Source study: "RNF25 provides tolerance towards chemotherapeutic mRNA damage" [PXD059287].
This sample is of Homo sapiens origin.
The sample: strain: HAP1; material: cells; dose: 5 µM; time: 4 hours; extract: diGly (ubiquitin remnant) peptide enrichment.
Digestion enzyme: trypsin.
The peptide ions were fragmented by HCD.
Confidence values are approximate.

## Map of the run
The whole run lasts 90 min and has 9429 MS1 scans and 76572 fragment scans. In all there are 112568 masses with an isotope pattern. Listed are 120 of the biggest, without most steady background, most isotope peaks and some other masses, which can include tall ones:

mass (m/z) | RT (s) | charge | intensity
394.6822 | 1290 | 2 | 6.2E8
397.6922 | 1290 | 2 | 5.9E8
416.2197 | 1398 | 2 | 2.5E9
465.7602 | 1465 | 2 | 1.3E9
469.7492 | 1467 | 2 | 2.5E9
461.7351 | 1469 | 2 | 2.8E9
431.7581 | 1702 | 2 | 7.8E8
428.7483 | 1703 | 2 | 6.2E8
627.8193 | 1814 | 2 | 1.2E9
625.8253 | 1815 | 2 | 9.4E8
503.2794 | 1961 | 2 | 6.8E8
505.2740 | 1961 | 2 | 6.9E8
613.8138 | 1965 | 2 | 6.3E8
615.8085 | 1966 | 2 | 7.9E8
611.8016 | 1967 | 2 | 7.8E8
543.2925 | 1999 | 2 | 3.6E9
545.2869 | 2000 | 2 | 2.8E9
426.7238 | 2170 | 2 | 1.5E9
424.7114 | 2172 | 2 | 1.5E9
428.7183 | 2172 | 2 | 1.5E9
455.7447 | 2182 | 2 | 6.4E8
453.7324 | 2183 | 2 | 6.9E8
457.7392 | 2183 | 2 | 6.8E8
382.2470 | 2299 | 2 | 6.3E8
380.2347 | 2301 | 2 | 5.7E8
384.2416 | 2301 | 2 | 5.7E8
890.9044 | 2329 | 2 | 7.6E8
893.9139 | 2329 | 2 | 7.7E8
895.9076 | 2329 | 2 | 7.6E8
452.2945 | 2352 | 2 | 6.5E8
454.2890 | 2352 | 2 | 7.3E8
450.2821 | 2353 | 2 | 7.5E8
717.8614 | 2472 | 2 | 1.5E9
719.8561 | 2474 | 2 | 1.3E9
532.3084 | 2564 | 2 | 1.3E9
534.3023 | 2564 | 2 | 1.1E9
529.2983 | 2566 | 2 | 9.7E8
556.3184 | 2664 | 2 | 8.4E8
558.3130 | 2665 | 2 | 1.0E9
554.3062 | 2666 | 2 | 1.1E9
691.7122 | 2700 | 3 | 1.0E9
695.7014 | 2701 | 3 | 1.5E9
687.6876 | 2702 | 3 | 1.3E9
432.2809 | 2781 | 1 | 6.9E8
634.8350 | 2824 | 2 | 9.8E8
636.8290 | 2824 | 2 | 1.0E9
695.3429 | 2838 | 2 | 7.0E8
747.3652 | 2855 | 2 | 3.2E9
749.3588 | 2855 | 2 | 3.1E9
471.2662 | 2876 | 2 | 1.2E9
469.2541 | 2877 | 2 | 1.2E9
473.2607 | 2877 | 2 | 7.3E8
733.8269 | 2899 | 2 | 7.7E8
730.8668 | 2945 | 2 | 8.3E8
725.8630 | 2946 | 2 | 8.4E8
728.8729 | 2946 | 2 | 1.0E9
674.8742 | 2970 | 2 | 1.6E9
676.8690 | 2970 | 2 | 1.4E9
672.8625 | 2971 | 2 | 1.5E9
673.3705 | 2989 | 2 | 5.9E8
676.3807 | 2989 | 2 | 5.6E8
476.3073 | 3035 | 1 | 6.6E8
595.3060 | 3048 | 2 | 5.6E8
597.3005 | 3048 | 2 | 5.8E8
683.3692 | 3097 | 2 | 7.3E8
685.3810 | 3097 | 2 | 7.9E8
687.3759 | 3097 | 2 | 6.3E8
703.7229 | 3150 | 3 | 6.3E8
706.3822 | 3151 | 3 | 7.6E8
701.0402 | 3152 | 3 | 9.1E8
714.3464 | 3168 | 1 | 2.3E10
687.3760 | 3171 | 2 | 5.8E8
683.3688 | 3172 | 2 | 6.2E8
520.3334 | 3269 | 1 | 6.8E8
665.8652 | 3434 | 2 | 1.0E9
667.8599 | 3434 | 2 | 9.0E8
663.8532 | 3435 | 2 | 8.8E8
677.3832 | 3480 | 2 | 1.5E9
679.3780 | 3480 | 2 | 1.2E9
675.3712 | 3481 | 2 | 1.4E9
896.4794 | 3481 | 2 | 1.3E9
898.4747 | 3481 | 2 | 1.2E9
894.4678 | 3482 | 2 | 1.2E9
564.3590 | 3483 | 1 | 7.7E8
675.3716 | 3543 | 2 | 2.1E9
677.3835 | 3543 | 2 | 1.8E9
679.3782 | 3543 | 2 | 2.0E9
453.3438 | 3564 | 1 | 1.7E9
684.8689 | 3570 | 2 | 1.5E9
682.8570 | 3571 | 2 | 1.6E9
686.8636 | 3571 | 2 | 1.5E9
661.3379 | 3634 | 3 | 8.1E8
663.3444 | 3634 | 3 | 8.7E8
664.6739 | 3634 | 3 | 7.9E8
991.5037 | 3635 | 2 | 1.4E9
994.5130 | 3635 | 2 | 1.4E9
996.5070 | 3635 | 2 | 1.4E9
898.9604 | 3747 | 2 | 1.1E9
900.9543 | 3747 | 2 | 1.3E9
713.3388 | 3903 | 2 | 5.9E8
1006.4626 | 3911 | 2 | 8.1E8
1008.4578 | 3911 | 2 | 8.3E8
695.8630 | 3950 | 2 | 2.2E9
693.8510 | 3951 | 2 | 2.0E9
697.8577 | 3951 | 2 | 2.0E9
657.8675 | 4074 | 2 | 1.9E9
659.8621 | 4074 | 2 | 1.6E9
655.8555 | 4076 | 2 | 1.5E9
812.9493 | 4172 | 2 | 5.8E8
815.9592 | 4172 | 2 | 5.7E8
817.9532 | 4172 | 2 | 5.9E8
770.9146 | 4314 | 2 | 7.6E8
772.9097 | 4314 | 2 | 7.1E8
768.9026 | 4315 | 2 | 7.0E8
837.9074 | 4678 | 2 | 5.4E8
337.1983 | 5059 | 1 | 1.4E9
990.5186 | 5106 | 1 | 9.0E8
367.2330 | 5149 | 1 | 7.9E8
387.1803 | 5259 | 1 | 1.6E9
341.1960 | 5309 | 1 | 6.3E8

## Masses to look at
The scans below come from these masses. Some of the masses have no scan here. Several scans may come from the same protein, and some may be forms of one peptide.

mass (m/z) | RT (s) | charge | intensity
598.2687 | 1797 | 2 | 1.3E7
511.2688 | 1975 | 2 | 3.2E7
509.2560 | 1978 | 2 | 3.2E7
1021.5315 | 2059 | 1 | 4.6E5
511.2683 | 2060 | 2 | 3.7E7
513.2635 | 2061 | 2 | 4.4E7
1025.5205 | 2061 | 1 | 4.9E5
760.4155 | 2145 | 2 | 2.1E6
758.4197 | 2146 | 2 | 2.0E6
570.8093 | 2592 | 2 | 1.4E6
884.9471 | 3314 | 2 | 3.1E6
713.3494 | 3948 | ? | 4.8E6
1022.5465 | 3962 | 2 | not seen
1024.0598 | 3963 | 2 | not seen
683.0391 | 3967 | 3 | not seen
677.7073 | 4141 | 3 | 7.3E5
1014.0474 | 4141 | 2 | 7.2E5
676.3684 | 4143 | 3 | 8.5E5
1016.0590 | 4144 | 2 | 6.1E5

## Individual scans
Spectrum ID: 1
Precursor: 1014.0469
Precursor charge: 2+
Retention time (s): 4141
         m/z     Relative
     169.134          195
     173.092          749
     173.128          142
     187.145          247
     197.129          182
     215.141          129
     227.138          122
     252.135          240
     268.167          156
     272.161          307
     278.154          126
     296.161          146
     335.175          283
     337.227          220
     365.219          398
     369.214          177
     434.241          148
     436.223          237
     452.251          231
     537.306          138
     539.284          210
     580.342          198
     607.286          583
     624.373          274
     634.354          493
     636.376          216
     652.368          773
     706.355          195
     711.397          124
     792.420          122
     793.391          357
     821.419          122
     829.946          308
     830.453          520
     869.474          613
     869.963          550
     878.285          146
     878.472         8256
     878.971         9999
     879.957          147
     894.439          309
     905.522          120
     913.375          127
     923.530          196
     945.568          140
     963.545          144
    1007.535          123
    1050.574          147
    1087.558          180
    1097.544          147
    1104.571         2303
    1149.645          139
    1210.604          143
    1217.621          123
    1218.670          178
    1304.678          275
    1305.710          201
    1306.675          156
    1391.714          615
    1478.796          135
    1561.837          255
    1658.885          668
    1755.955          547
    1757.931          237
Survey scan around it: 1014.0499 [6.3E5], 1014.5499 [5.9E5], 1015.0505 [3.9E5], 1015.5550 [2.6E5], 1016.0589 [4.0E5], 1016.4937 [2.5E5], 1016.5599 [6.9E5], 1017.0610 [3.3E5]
Proposed peptide: TAVPPGLSSLPLTSVGNTGMK
Conf.: 99%
Runners-up: none close
From: E1A-binding protein p400 (EP400, Q96L91) (or a close relative)
Labelled peaks: 878.971 is y18++ isotope | 878.472 is y18++ | 1104.571 is y11 | 173.092 is b2 | 1658.885 is y17 | 1391.714 is y14 | 869.474 is y18-H2O++ | 607.286 is y6 | 869.963 is y18-NH3++ | 1755.955 is y18 | 830.453 is y17++ isotope | 365.219 is internal-AVPP | 793.391 is y8 | 894.439 is y9 | 829.946 is y17++ | 272.161 is b3 | 335.175 is y3 | 1304.678 is y13 | 1561.837 is y16 | 187.145 is internal-LT-CO | 252.135 is internal-PPG | 436.223 is y4 | 452.251 is internal-PPGLS | 636.376 is b7 | 539.284 is internal-PPGLSS | 923.530 is b10 | 706.355 is y7 | 169.134 is internal-VP-CO | 197.129 is internal-VP | 1087.558 is y11-NH3 | 369.214 is b4 | 268.167 is internal-AVP | 215.141 is internal-LT | 278.154 is y2 | 1007.535 is y10 | 821.419 is y17-NH3++ | 792.420 is b9-H2O | 905.522 is b10-H2O

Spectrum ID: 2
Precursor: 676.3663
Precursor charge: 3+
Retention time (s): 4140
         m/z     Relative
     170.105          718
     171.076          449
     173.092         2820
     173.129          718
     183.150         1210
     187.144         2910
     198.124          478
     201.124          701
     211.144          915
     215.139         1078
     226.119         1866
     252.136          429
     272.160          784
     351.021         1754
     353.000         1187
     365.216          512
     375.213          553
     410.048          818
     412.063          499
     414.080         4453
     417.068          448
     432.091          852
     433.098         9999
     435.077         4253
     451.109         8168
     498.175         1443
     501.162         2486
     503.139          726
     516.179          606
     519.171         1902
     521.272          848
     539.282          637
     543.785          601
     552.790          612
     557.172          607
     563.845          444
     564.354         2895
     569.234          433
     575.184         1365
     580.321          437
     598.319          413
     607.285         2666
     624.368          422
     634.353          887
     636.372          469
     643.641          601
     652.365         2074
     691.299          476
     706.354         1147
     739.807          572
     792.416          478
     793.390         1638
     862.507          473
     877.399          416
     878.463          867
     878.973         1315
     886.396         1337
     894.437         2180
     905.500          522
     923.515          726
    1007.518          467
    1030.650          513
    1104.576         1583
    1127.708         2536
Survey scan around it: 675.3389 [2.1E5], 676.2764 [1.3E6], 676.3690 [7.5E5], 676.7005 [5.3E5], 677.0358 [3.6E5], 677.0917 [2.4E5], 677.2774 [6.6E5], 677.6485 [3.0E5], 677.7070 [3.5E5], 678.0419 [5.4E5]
Same neutral mass as scan 1, in a different charge state and at about the same time. Recurring here: scan 1's b10, y6, y7, y8, y9, y10, y11 and y18++.
Proposed peptide: TAVPPGLSSLPLTSVGNTGMK
Conf.: 90%
Runners-up: none close
From: E1A-binding protein p400 (EP400, Q96L91) (or a close relative)
Labelled peaks: 173.092 is b2 | 607.285 is y6 | 894.437 is y9 | 793.390 is y8 | 1104.576 is y11 | 706.354 is y7 | 878.463 is y18++ | 272.160 is b3 | 923.515 is b10 | 539.282 is internal-PPGLSS | 552.790 is y11++ | 543.785 is y11-H2O++ | 905.500 is b10-H2O | 365.216 is internal-AVPP | 792.416 is b9-H2O | 636.372 is b7 | 1007.518 is y10 | 252.136 is internal-PPG | 877.399 is y9-NH3

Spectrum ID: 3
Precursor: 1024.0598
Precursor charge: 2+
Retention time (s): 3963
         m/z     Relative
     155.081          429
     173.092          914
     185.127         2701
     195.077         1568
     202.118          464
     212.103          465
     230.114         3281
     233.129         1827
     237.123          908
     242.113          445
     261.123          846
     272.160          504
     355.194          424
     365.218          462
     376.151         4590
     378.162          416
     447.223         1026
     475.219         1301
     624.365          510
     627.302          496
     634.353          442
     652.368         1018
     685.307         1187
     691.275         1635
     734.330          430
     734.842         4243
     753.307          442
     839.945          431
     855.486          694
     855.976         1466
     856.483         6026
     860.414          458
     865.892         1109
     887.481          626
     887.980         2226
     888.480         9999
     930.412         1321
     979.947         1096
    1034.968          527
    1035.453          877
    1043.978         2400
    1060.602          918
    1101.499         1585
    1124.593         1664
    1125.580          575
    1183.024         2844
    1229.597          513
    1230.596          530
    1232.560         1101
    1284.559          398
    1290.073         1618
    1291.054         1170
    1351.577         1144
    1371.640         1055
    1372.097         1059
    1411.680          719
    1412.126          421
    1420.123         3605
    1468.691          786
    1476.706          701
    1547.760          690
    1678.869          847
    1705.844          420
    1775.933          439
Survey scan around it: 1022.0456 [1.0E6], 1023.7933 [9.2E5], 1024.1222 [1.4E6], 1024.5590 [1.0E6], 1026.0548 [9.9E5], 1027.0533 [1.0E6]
Relative to scan 1, this peptide measures about 20.03 Da heavier. Shared peaks include that scan's b2 and b3. Shifted by that mass, divided by the ion's charge: scan 1's y3 to 355.194, y6 to 627.302, y11 to 1124.593, y17++ to 839.945, y18++ to 888.480.
Proposed peptide: TAVPPGLSSLPLTSVGNTGM[Oxidation]K[Label:2H(4)]
Conf.: 50%
Runners-up: something unlisted [50%]
From: E1A-binding protein p400 (EP400, Q96L91) (or a close relative), if the peptide is right
Labelled peaks: 888.480 is y18++ | 856.483 is y18-CH4SO++ | 1124.593 is y11 | 173.092 is b2 | 1678.869 is y17 | 272.160 is b3 | 627.302 is y6 | 1775.933 is y18 | 839.945 is y17++ | 155.081 is b2-H2O | 355.194 is y3

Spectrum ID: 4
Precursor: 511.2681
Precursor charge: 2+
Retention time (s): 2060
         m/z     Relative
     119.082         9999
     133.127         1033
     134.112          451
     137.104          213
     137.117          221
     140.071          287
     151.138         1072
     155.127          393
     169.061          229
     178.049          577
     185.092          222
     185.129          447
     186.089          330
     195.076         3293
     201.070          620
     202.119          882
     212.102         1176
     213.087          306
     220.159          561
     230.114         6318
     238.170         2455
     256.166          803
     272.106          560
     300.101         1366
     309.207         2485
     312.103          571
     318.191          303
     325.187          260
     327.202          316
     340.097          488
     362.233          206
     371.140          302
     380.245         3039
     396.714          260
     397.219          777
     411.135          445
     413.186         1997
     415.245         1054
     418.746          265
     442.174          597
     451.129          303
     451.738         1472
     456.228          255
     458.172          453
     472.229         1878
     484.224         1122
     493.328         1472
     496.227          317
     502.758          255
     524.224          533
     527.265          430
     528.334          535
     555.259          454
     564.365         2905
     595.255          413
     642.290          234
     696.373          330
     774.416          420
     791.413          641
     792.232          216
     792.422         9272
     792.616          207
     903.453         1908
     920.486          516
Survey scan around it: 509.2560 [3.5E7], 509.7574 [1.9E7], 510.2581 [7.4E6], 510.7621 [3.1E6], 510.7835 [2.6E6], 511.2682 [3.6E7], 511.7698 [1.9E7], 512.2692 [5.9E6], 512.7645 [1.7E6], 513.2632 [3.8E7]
Proposed peptide: TQC[+125.0477]ALAASK[+4.0251]
Conf.: 90%
Runners-up: none close
From: Vacuolar protein sorting-associated protein 35 (VPS35, Q96QK1)
Labelled peaks: 792.422 is y7 | 230.114 is b2 | 380.245 is y4 | 564.365 is y6 | 309.207 is y3 | 238.170 is y2 | 413.186 is internal-C[+125.0477]AL | 903.453 is y8-NH3 | 451.738 is y8-H2O++ | 493.328 is y5 | 300.101 is internal-C[+125.0477]A | 212.102 is b2-H2O | 484.224 is internal-C[+125.0477]ALA | 151.138 is y1 | 133.127 is y1-H2O | 202.119 is a2 | 256.166 is internal-ALA | 220.159 is y2-H2O | 272.106 is internal-C[+125.0477]A-CO | 920.486 is y8 | 458.172 is b3 | 134.112 is y1-NH3 | 185.129 is internal-AL | 774.416 is y7-H2O | 327.202 is internal-ALAA | 213.087 is b2-NH3 | 396.714 is y7++ | 502.758 is precursor-NH3++ | 642.290 is b5 | 362.233 is y4-H2O

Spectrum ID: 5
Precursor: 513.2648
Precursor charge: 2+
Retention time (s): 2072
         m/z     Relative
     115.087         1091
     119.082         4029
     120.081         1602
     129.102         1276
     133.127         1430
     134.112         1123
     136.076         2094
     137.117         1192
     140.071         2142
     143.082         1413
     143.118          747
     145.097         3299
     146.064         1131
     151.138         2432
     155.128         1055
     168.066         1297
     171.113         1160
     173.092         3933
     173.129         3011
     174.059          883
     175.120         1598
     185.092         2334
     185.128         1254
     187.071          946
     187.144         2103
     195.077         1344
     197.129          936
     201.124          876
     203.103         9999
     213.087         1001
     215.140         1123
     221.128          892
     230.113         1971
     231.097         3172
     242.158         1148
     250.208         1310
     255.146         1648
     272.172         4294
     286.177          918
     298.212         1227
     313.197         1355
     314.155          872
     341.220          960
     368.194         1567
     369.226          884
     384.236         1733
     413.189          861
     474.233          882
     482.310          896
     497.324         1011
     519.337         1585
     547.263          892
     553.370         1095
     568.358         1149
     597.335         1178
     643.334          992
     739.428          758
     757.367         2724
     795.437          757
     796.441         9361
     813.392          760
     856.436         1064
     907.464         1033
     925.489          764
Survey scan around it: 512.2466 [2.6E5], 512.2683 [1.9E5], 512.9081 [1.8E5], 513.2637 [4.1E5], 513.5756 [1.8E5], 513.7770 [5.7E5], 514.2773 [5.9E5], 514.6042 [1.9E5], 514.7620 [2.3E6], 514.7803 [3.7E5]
Against scan 4, the neutral mass is about 3.99 Da heavier. Shared peaks include that scan's b2. Moved by the same mass: that scan's y1 to 155.128, y2 to 242.158, y3 to 313.197, y4 to 384.236, y5 to 497.324.
Proposed peptide: TQC[+125.0477]ALAASK[+8.0142]
Conf.: 90%
Runners-up: none close
From: Vacuolar protein sorting-associated protein 35 (VPS35, Q96QK1)
Labelled peaks: 230.113 is b2 | 384.236 is y4 | 313.197 is y3 | 137.117 is y1-H2O | 568.358 is y6 | 242.158 is y2 | 155.128 is y1 | 907.464 is y8-NH3 | 497.324 is y5 | 213.087 is b2-NH3

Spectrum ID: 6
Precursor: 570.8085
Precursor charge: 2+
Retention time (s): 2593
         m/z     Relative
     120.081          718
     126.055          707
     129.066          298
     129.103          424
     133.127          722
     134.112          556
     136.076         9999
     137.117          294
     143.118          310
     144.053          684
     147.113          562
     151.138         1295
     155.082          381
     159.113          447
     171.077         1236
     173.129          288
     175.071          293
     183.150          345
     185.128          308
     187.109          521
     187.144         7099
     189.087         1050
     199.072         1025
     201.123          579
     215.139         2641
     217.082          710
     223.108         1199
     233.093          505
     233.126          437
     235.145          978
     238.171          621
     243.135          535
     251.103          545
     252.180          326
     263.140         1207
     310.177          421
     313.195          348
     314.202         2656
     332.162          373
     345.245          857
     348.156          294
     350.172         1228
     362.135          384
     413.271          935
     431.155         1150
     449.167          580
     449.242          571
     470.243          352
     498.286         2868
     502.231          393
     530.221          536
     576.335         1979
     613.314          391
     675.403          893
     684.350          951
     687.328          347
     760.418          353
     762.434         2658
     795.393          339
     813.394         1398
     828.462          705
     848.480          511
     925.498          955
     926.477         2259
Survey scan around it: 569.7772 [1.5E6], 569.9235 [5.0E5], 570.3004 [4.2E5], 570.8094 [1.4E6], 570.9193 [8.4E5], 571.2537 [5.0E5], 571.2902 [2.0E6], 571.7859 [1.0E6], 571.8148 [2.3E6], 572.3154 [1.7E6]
Proposed peptide: TLLEADPYSK[Label:2H(4)]
Conf.: 99%
Runners-up: none close
From: Serine-protein kinase ATM (ATM, Q13315)
Labelled peaks: 136.076 is immonium Y | 187.144 is a2 | 498.286 is y4 | 215.139 is b2 | 926.477 is y8 | 813.394 is y7 | 151.138 is y1 | 223.108 is internal-YS-CO | 684.350 is y6 | 133.127 is y1-H2O | 238.171 is y2 | 134.112 is y1-NH3 | 251.103 is internal-YS | 243.135 is internal-LE | 233.093 is internal-YS-H2O | 613.314 is y5 | 348.156 is internal-PYS

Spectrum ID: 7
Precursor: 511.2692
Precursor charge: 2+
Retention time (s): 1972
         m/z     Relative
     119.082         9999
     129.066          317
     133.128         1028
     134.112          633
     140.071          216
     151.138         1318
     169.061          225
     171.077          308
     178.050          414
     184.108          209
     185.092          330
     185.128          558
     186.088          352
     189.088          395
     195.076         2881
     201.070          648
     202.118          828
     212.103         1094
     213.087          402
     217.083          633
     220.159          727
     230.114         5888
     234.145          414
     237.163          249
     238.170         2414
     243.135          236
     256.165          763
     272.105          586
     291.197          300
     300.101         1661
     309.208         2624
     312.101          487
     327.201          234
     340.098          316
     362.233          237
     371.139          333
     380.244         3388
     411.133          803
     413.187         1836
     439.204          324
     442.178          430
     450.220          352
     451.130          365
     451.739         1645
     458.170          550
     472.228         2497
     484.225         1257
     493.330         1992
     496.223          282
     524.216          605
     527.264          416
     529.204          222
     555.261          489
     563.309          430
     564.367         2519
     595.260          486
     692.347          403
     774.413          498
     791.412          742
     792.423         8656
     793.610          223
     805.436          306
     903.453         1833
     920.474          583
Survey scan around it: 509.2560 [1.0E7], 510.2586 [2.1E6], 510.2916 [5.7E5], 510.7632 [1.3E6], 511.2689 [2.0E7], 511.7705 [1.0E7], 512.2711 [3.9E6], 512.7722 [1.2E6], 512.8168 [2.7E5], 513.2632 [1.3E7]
Same precursor as scan 4. Recurring here: that scan's y1, y2, y3, y4, y5, y6, y7 and y8.
Proposed peptide: TQC[+125.0477]ALAASK[+4.0251]
Conf.: 90%
Runners-up: none close
From: Vacuolar protein sorting-associated protein 35 (VPS35, Q96QK1)
Labelled peaks: 792.423 is y7 | 230.114 is b2 | 380.244 is y4 | 309.208 is y3 | 564.367 is y6 | 238.170 is y2 | 493.330 is y5 | 413.187 is internal-C[+125.0477]AL | 903.453 is y8-NH3 | 300.101 is internal-C[+125.0477]A | 451.739 is y8-H2O++ | 151.138 is y1 | 484.225 is internal-C[+125.0477]ALA | 212.103 is b2-H2O | 133.128 is y1-H2O | 202.118 is a2 | 256.165 is internal-ALA | 220.159 is y2-H2O | 134.112 is y1-NH3 | 272.105 is internal-C[+125.0477]A-CO | 920.474 is y8 | 185.128 is internal-AL | 458.170 is b3 | 774.413 is y7-H2O | 213.087 is b2-NH3 | 291.197 is y3-H2O | 362.233 is y4-H2O | 327.201 is internal-ALAA | 529.204 is b4

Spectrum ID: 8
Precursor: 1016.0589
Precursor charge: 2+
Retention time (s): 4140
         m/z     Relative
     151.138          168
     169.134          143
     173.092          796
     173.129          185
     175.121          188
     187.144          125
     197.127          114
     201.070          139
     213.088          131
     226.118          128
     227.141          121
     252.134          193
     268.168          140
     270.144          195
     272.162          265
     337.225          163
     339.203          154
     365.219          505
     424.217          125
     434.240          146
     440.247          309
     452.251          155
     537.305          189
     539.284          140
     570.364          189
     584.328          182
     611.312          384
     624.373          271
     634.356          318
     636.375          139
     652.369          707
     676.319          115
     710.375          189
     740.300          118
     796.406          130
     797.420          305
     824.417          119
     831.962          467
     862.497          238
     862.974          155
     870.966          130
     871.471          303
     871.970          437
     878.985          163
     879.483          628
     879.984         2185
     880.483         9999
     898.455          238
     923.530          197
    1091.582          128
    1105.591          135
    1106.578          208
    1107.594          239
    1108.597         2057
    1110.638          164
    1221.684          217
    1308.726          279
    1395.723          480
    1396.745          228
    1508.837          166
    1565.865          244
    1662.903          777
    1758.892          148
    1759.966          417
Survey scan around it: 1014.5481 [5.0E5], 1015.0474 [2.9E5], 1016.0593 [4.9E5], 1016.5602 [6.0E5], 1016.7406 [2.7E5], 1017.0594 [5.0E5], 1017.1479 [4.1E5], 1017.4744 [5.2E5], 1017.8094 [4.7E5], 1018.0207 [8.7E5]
Against scan 1, the neutral mass is about 4.02 Da heavier. Shared peaks include that scan's b2, b3, b7 and b10. Shifted by that mass: that scan's y3 to 339.203, y4 to 440.247, y6 to 611.312, y7 to 710.375, y8 to 797.420.
Proposed peptide: TAVPPGLSSLPLTSVGNTGMK[Label:2H(4)]
Conf.: 99%
Runners-up: none close
From: E1A-binding protein p400 (EP400, Q96L91) (or a close relative)
Labelled peaks: 880.483 is y18++ | 1108.597 is y11 | 173.092 is b2 | 1662.903 is y17 | 365.219 is internal-AVPP | 1395.723 is y14 | 831.962 is y17++ | 871.970 is y18-NH3++ | 1759.966 is y18 | 611.312 is y6 | 440.247 is y4 | 797.420 is y8 | 871.471 is y18-H2O++ | 1308.726 is y13 | 272.162 is b3 | 1565.865 is y16 | 898.455 is y9 | 1221.684 is y12 | 923.530 is b10 | 252.134 is internal-PPG | 710.375 is y7 | 151.138 is y1 | 1508.837 is y15 | 452.251 is internal-PPGLS | 339.203 is y3 | 169.134 is internal-VP-CO | 539.284 is internal-PPGLSS | 268.168 is internal-AVP | 636.375 is b7 | 1091.582 is y11-NH3 | 197.127 is internal-VP

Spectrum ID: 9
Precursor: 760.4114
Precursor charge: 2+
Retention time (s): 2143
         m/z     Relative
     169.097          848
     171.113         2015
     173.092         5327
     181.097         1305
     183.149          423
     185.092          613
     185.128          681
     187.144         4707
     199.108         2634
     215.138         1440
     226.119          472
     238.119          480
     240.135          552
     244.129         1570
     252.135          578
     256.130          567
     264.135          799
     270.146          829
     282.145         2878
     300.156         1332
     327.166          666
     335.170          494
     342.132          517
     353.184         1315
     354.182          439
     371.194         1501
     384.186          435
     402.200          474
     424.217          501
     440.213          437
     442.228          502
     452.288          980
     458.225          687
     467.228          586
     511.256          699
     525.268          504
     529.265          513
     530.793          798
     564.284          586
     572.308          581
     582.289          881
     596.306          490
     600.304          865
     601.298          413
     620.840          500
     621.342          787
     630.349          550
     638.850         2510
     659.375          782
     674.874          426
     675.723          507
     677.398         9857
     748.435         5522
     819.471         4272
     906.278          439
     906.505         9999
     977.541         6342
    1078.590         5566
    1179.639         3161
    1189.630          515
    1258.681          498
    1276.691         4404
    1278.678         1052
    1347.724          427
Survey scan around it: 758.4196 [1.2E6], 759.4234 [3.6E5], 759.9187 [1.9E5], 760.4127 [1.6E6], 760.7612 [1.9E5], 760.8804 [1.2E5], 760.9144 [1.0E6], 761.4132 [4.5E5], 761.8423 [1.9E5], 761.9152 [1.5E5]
Proposed peptide: TAAPTTASAAPQGPLR[Label:13C(6)15N(4)]
Conf.: 99%
Runners-up: none close
From: E1A-binding protein p400 (EP400, Q96L91)
Labelled peaks: 906.505 is y9 | 677.398 is y6 | 977.541 is y10 | 1078.590 is y11 | 748.435 is y7 | 173.092 is b2 | 1276.691 is y13 | 819.471 is y8 | 1179.639 is y12 | 282.145 is internal-PTT-H2O | 199.108 is internal-PT | 638.850 is y13++ | 171.113 is internal-PT-CO | 244.129 is b3 | 371.194 is internal-APTT | 300.156 is internal-PTT | 181.097 is internal-PT-H2O | 452.288 is y4 | 169.097 is internal-AP | 270.146 is internal-APT | 530.793 is y11-H2O++ | 458.225 is internal-PTTAS | 185.128 is y1 | 327.166 is internal-SAAP | 252.135 is internal-APT-H2O | 240.135 is internal-AAP | 529.265 is internal-PTTASA | 525.268 is b6-H2O | 442.228 is b5 | 424.217 is b5-H2O | 1258.681 is y13-H2O | 596.306 is b7-H2O | 226.119 is b3-H2O | 1347.724 is y14

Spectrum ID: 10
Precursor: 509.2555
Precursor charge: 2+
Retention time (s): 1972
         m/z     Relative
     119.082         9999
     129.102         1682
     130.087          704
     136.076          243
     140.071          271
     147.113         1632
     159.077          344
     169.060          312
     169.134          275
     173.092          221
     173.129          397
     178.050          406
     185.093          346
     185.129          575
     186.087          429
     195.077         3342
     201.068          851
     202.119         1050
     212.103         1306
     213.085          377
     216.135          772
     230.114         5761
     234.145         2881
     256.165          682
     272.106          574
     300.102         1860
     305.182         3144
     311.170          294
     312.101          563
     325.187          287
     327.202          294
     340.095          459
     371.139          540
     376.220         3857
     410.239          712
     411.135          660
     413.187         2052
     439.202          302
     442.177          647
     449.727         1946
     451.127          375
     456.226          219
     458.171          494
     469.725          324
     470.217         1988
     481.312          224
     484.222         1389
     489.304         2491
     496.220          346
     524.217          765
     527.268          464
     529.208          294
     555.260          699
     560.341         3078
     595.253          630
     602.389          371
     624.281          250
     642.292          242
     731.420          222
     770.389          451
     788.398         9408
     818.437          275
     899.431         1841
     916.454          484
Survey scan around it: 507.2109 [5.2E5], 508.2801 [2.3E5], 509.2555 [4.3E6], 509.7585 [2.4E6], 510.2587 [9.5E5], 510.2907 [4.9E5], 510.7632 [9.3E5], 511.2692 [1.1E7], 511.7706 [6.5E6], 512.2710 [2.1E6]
Relative to scan 4, this peptide measures about 4.03 Da lighter. Recurring here: scan 4's b2, b3 and b5. Shifted by that mass: scan 4's y1 to 147.113, y2 to 234.145, y3 to 305.182, y4 to 376.220, y5 to 489.304.
Proposed peptide: TQC[+125.0477]ALAASK
Conf.: 90%
Runners-up: none close
From: Vacuolar protein sorting-associated protein 35 (VPS35, Q96QK1)
Labelled peaks: 788.398 is y7 | 230.114 is b2 | 376.220 is y4 | 305.182 is y3 | 560.341 is y6 | 234.145 is y2 | 489.304 is y5 | 413.187 is internal-C[+125.0477]AL | 449.727 is y8-H2O++ | 300.102 is internal-C[+125.0477]A | 899.431 is y8-NH3 | 129.102 is y1-H2O | 147.113 is y1 | 484.222 is internal-C[+125.0477]ALA | 212.103 is b2-H2O | 202.119 is a2 | 216.135 is y2-H2O | 130.087 is y1-NH3 | 256.165 is internal-ALA | 185.129 is internal-AL | 272.106 is internal-C[+125.0477]A-CO | 458.171 is b3 | 916.454 is y8 | 770.389 is y7-H2O | 213.085 is b2-NH3 | 159.077 is internal-AS | 327.202 is internal-ALAA | 529.208 is b4 | 624.281 is b5-H2O | 642.292 is b5

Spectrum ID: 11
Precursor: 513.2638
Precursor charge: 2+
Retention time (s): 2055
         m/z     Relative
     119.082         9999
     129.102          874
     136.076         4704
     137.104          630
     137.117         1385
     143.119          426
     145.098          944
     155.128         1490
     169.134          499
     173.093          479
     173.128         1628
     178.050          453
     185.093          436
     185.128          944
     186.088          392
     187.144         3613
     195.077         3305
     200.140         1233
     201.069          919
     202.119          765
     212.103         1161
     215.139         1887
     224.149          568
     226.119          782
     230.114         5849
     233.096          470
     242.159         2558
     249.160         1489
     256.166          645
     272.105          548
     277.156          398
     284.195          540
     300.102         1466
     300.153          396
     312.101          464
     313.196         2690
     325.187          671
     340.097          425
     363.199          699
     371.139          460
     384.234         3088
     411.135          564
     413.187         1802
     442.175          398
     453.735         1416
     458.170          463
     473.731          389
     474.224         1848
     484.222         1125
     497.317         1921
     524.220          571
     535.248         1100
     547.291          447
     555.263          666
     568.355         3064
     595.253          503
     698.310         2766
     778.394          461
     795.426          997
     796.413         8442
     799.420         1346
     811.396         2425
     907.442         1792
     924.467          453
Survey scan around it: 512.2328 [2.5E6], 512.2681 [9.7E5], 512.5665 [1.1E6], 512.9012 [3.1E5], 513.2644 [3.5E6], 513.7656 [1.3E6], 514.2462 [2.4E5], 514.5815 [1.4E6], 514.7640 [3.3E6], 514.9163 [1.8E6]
The same precursor as scan 5 and at about the same time. The peaks in common include scan 5's b2, y1, y2, y3, y4, y5 and y6.
Proposed peptide: TQC[+125.0477]ALAASK[+8.0142]
Conf.: 90%
Runners-up: none close
From: Vacuolar protein sorting-associated protein 35 (VPS35, Q96QK1)
Labelled peaks: 796.413 is y7 | 230.114 is b2 | 384.234 is y4 | 568.355 is y6 | 313.196 is y3 | 242.159 is y2 | 497.317 is y5 | 413.187 is internal-C[+125.0477]AL | 907.442 is y8-NH3 | 155.128 is y1 | 249.160 is y5++ | 453.735 is y8-H2O++ | 137.117 is y1-H2O | 212.103 is b2-H2O | 484.222 is internal-C[+125.0477]ALA | 202.119 is a2 | 256.166 is internal-ALA | 224.149 is y2-H2O | 458.170 is b3 | 778.394 is y7-H2O | 924.467 is y8

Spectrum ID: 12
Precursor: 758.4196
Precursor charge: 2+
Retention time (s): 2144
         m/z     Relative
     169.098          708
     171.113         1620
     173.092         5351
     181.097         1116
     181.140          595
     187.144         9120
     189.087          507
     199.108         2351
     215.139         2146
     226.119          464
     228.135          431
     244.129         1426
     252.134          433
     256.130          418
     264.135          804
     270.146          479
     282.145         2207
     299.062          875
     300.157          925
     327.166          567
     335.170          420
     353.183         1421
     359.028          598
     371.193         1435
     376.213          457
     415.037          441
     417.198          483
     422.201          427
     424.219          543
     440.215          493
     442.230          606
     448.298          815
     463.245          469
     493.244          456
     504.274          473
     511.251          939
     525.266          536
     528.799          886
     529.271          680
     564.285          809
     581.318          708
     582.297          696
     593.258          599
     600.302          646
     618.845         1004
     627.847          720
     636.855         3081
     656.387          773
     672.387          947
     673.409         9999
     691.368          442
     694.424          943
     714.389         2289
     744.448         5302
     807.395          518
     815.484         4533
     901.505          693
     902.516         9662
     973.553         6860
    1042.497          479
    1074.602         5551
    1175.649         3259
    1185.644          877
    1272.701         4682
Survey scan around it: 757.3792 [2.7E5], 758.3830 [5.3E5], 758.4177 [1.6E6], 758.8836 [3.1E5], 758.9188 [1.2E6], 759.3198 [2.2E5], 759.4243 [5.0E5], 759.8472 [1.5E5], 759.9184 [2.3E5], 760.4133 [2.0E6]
Compared with scan 9, the neutral mass is about 3.98 Da lighter. Shared peaks include scan 9's b2, b3 and b5. Moved by the same mass: that scan's y1 to 181.140, y4 to 448.298, y6 to 673.409, y7 to 744.448, y8 to 815.484.
Proposed peptide: TAAPTTASAAPQGPLR[Label:13C(6)]
Conf.: 99%
Runners-up: none close
From: E1A-binding protein p400 (EP400, Q96L91)
Labelled peaks: 673.409 is y6 | 902.516 is y9 | 973.553 is y10 | 1074.602 is y11 | 173.092 is b2 | 744.448 is y7 | 1272.701 is y13 | 815.484 is y8 | 1175.649 is y12 | 636.855 is y13++ | 199.108 is internal-PT | 282.145 is internal-PTT-H2O | 171.113 is internal-PT-CO | 371.193 is internal-APTT | 244.129 is b3 | 181.097 is internal-PT-H2O | 300.157 is internal-PTT | 528.799 is y11-H2O++ | 448.298 is y4 | 656.387 is y6-NH3 | 627.847 is y13-H2O++ | 169.098 is internal-AP | 442.230 is b5 | 181.140 is y1 | 327.166 is internal-SAAP | 424.219 is b5-H2O | 525.266 is b6-H2O | 270.146 is internal-APT | 226.119 is b3-H2O | 252.134 is internal-APT-H2O

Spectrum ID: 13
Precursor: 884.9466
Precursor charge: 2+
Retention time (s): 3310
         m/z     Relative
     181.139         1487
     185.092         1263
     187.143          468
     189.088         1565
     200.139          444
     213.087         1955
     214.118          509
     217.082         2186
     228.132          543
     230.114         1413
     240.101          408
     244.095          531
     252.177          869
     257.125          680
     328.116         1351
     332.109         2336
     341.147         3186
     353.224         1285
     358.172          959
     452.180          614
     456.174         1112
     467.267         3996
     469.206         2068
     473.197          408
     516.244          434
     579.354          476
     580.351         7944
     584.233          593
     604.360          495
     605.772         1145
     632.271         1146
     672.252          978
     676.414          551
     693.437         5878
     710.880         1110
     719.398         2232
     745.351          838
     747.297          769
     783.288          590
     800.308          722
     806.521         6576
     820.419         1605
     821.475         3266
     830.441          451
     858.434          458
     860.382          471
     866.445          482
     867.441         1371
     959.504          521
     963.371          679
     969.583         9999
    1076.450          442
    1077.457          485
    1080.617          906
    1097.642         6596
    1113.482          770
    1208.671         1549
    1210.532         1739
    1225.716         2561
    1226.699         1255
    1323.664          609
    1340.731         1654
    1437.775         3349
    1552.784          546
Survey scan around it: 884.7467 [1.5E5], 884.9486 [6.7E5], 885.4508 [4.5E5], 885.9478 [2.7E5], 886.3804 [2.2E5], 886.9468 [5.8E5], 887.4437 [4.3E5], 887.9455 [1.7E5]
Proposed peptide: SEDPDQQYLILNTAR[Label:13C(6)]
Conf.: 99%
Runners-up: none close
From: Vacuolar protein sorting-associated protein 35 (VPS35, Q96QK1)
Labelled peaks: 969.583 is y8 | 580.351 is y5 | 1097.642 is y9 | 806.521 is y7 | 693.437 is y6 | 467.267 is y4 | 1437.775 is y12 | 341.147 is internal-PDQ | 332.109 is b3 | 719.398 is y12++ | 217.082 is b2 | 469.206 is internal-PDQQ | 213.087 is internal-DP | 1340.731 is y11 | 189.088 is a2 | 1208.671 is y10-NH3 | 181.139 is y1 | 328.116 is internal-DPD | 353.224 is y3 | 185.092 is internal-DP-CO | 632.271 is internal-PDQQY | 456.174 is internal-DPDQ | 710.880 is y12-NH3++ | 672.252 is b6 | 1080.617 is y9-NH3 | 252.177 is y2 | 745.351 is internal-PDQQYL | 800.308 is b7 | 257.125 is internal-QQ | 963.371 is b8 | 783.288 is b7-NH3 | 676.414 is y6-NH3 | 228.132 is internal-LN | 244.095 is internal-DQ | 1077.457 is b9 isotope | 200.139 is internal-LN-CO | 1076.450 is b9

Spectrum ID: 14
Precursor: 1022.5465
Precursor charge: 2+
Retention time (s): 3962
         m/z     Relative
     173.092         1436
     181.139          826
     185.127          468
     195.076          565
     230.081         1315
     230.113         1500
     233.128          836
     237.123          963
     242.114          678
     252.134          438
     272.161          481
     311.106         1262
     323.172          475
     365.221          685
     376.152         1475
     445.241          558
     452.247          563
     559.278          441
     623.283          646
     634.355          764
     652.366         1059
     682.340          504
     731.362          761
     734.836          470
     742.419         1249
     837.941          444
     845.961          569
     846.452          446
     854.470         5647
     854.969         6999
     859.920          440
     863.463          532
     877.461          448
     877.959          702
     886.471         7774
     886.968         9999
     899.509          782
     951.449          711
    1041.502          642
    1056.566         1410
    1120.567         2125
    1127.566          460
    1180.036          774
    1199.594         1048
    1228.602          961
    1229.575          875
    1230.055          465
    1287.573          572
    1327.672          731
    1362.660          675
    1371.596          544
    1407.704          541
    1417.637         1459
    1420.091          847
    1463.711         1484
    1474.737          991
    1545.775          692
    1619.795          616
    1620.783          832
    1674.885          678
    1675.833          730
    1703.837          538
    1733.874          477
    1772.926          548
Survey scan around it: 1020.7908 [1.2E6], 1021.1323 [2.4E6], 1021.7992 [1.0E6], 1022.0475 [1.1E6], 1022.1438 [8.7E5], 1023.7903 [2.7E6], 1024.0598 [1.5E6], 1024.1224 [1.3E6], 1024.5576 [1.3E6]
Proposed peptide: TAVPPGLSSLPLTSVGNTGM[Oxidation]K via the M+1 peak
Conf.: 80%
Runners-up: something unlisted [20%]
From: E1A-binding protein p400 (EP400, Q96L91) (or a close relative), if the peptide is right
Labelled peaks: 886.968 is y18++ isotope | 886.471 is y18++ | 854.969 is y18-CH4SO++ isotope | 854.470 is y18-CH4SO++ | 1120.567 is y11 | 173.092 is b2 | 1056.566 is y11-CH4SO | 877.959 is y18-NH3++ | 1674.885 is y17 | 623.283 is y6 | 1407.704 is y14 | 272.161 is b3 | 877.461 is y18-H2O++ | 837.941 is y17++

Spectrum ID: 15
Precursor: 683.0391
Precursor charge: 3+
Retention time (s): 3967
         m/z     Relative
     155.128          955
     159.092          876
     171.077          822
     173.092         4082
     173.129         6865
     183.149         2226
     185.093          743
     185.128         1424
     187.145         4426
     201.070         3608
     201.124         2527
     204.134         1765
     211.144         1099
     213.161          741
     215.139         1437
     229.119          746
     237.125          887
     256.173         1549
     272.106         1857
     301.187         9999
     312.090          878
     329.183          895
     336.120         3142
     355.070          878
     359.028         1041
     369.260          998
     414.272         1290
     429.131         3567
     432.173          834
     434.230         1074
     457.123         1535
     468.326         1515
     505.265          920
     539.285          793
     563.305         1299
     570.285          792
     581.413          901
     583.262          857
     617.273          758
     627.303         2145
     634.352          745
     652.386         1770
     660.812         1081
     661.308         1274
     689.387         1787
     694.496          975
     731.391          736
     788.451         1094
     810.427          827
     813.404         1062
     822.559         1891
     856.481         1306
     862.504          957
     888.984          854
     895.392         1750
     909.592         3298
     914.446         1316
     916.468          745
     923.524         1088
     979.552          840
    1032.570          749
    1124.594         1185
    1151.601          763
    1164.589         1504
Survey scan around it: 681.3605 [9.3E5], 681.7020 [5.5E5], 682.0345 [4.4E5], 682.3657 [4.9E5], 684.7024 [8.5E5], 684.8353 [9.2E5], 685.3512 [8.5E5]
Against scan 8, the neutral mass is about 15.99 Da heavier. The peaks in common include that scan's b2 and b10. Moved by the same mass: that scan's y6 to 627.303, y8 to 813.404, y9 to 914.446, y11 to 1124.594.
Proposed peptide: TAVPPGLSSLPLTSVGNTGM[Oxidation]K[Label:2H(4)]
Conf.: 70%
Runners-up: something unlisted [30%]
From: E1A-binding protein p400 (EP400, Q96L91) (or a close relative), if the peptide is right
Labelled peaks: 173.092 is b2 | 627.303 is y6 | 914.446 is y9 | 563.305 is y6-CH4SO | 1124.594 is y11 | 923.524 is b10 | 813.404 is y8 | 505.265 is y10-H2O++ | 810.427 is b9 | 570.285 is y5

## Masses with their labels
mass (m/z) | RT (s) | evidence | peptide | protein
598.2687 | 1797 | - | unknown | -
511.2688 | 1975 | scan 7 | TQC[+125.0477]ALAASK[+4.0251] | VPS35
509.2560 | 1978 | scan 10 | TQC[+125.0477]ALAASK | VPS35
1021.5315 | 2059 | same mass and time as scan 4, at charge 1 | TQC[+125.0477]ALAASK[+4.0251] | VPS35
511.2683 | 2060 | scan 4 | TQC[+125.0477]ALAASK[+4.0251] | VPS35
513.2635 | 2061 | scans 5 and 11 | TQC[+125.0477]ALAASK[+8.0142] | VPS35
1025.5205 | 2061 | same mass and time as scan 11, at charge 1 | TQC[+125.0477]ALAASK[+8.0142] | VPS35
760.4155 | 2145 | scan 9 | TAAPTTASAAPQGPLR[Label:13C(6)15N(4)] | EP400
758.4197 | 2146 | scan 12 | TAAPTTASAAPQGPLR[Label:13C(6)] | EP400
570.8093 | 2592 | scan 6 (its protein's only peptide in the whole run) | TLLEADPYSK[Label:2H(4)] | ATM (rests on one peptide)
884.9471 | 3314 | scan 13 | SEDPDQQYLILNTAR[Label:13C(6)] | VPS35
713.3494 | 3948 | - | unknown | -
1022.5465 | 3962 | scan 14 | TAVPPGLSSLPLTSVGNTGM[Oxidation]K via the M+1 peak (uncertain) | EP400 (or a close relative), if the peptide is right
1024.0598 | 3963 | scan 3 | TAVPPGLSSLPLTSVGNTGM[Oxidation]K[Label:2H(4)] (uncertain) | EP400 (or a close relative), if the peptide is right
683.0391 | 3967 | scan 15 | TAVPPGLSSLPLTSVGNTGM[Oxidation]K[Label:2H(4)] (uncertain) | EP400 (or a close relative), if the peptide is right
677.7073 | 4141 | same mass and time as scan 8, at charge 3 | TAVPPGLSSLPLTSVGNTGMK[Label:2H(4)] | EP400 (or a close relative)
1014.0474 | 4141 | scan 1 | TAVPPGLSSLPLTSVGNTGMK | EP400 (or a close relative)
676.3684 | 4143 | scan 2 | TAVPPGLSSLPLTSVGNTGMK | EP400 (or a close relative)
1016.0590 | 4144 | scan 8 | TAVPPGLSSLPLTSVGNTGMK[Label:2H(4)] | EP400 (or a close relative)

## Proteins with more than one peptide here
- Scans 1, 2, 8, 9 and 12: 2 peptides of E1A-binding protein p400 (EP400, Q96L91). These scans cover residues 325-345 and 1488-1503 of its 3159 residues. 1 of the peptides could also come from a close relative. Scans 3, 14 and 15 may belong here too.
- Scans 4, 5, 7, 10, 11 and 13: 2 peptides of Vacuolar protein sorting-associated protein 35 (VPS35, Q96QK1). These scans cover residues 500-514 and 651-659 of its 796 residues.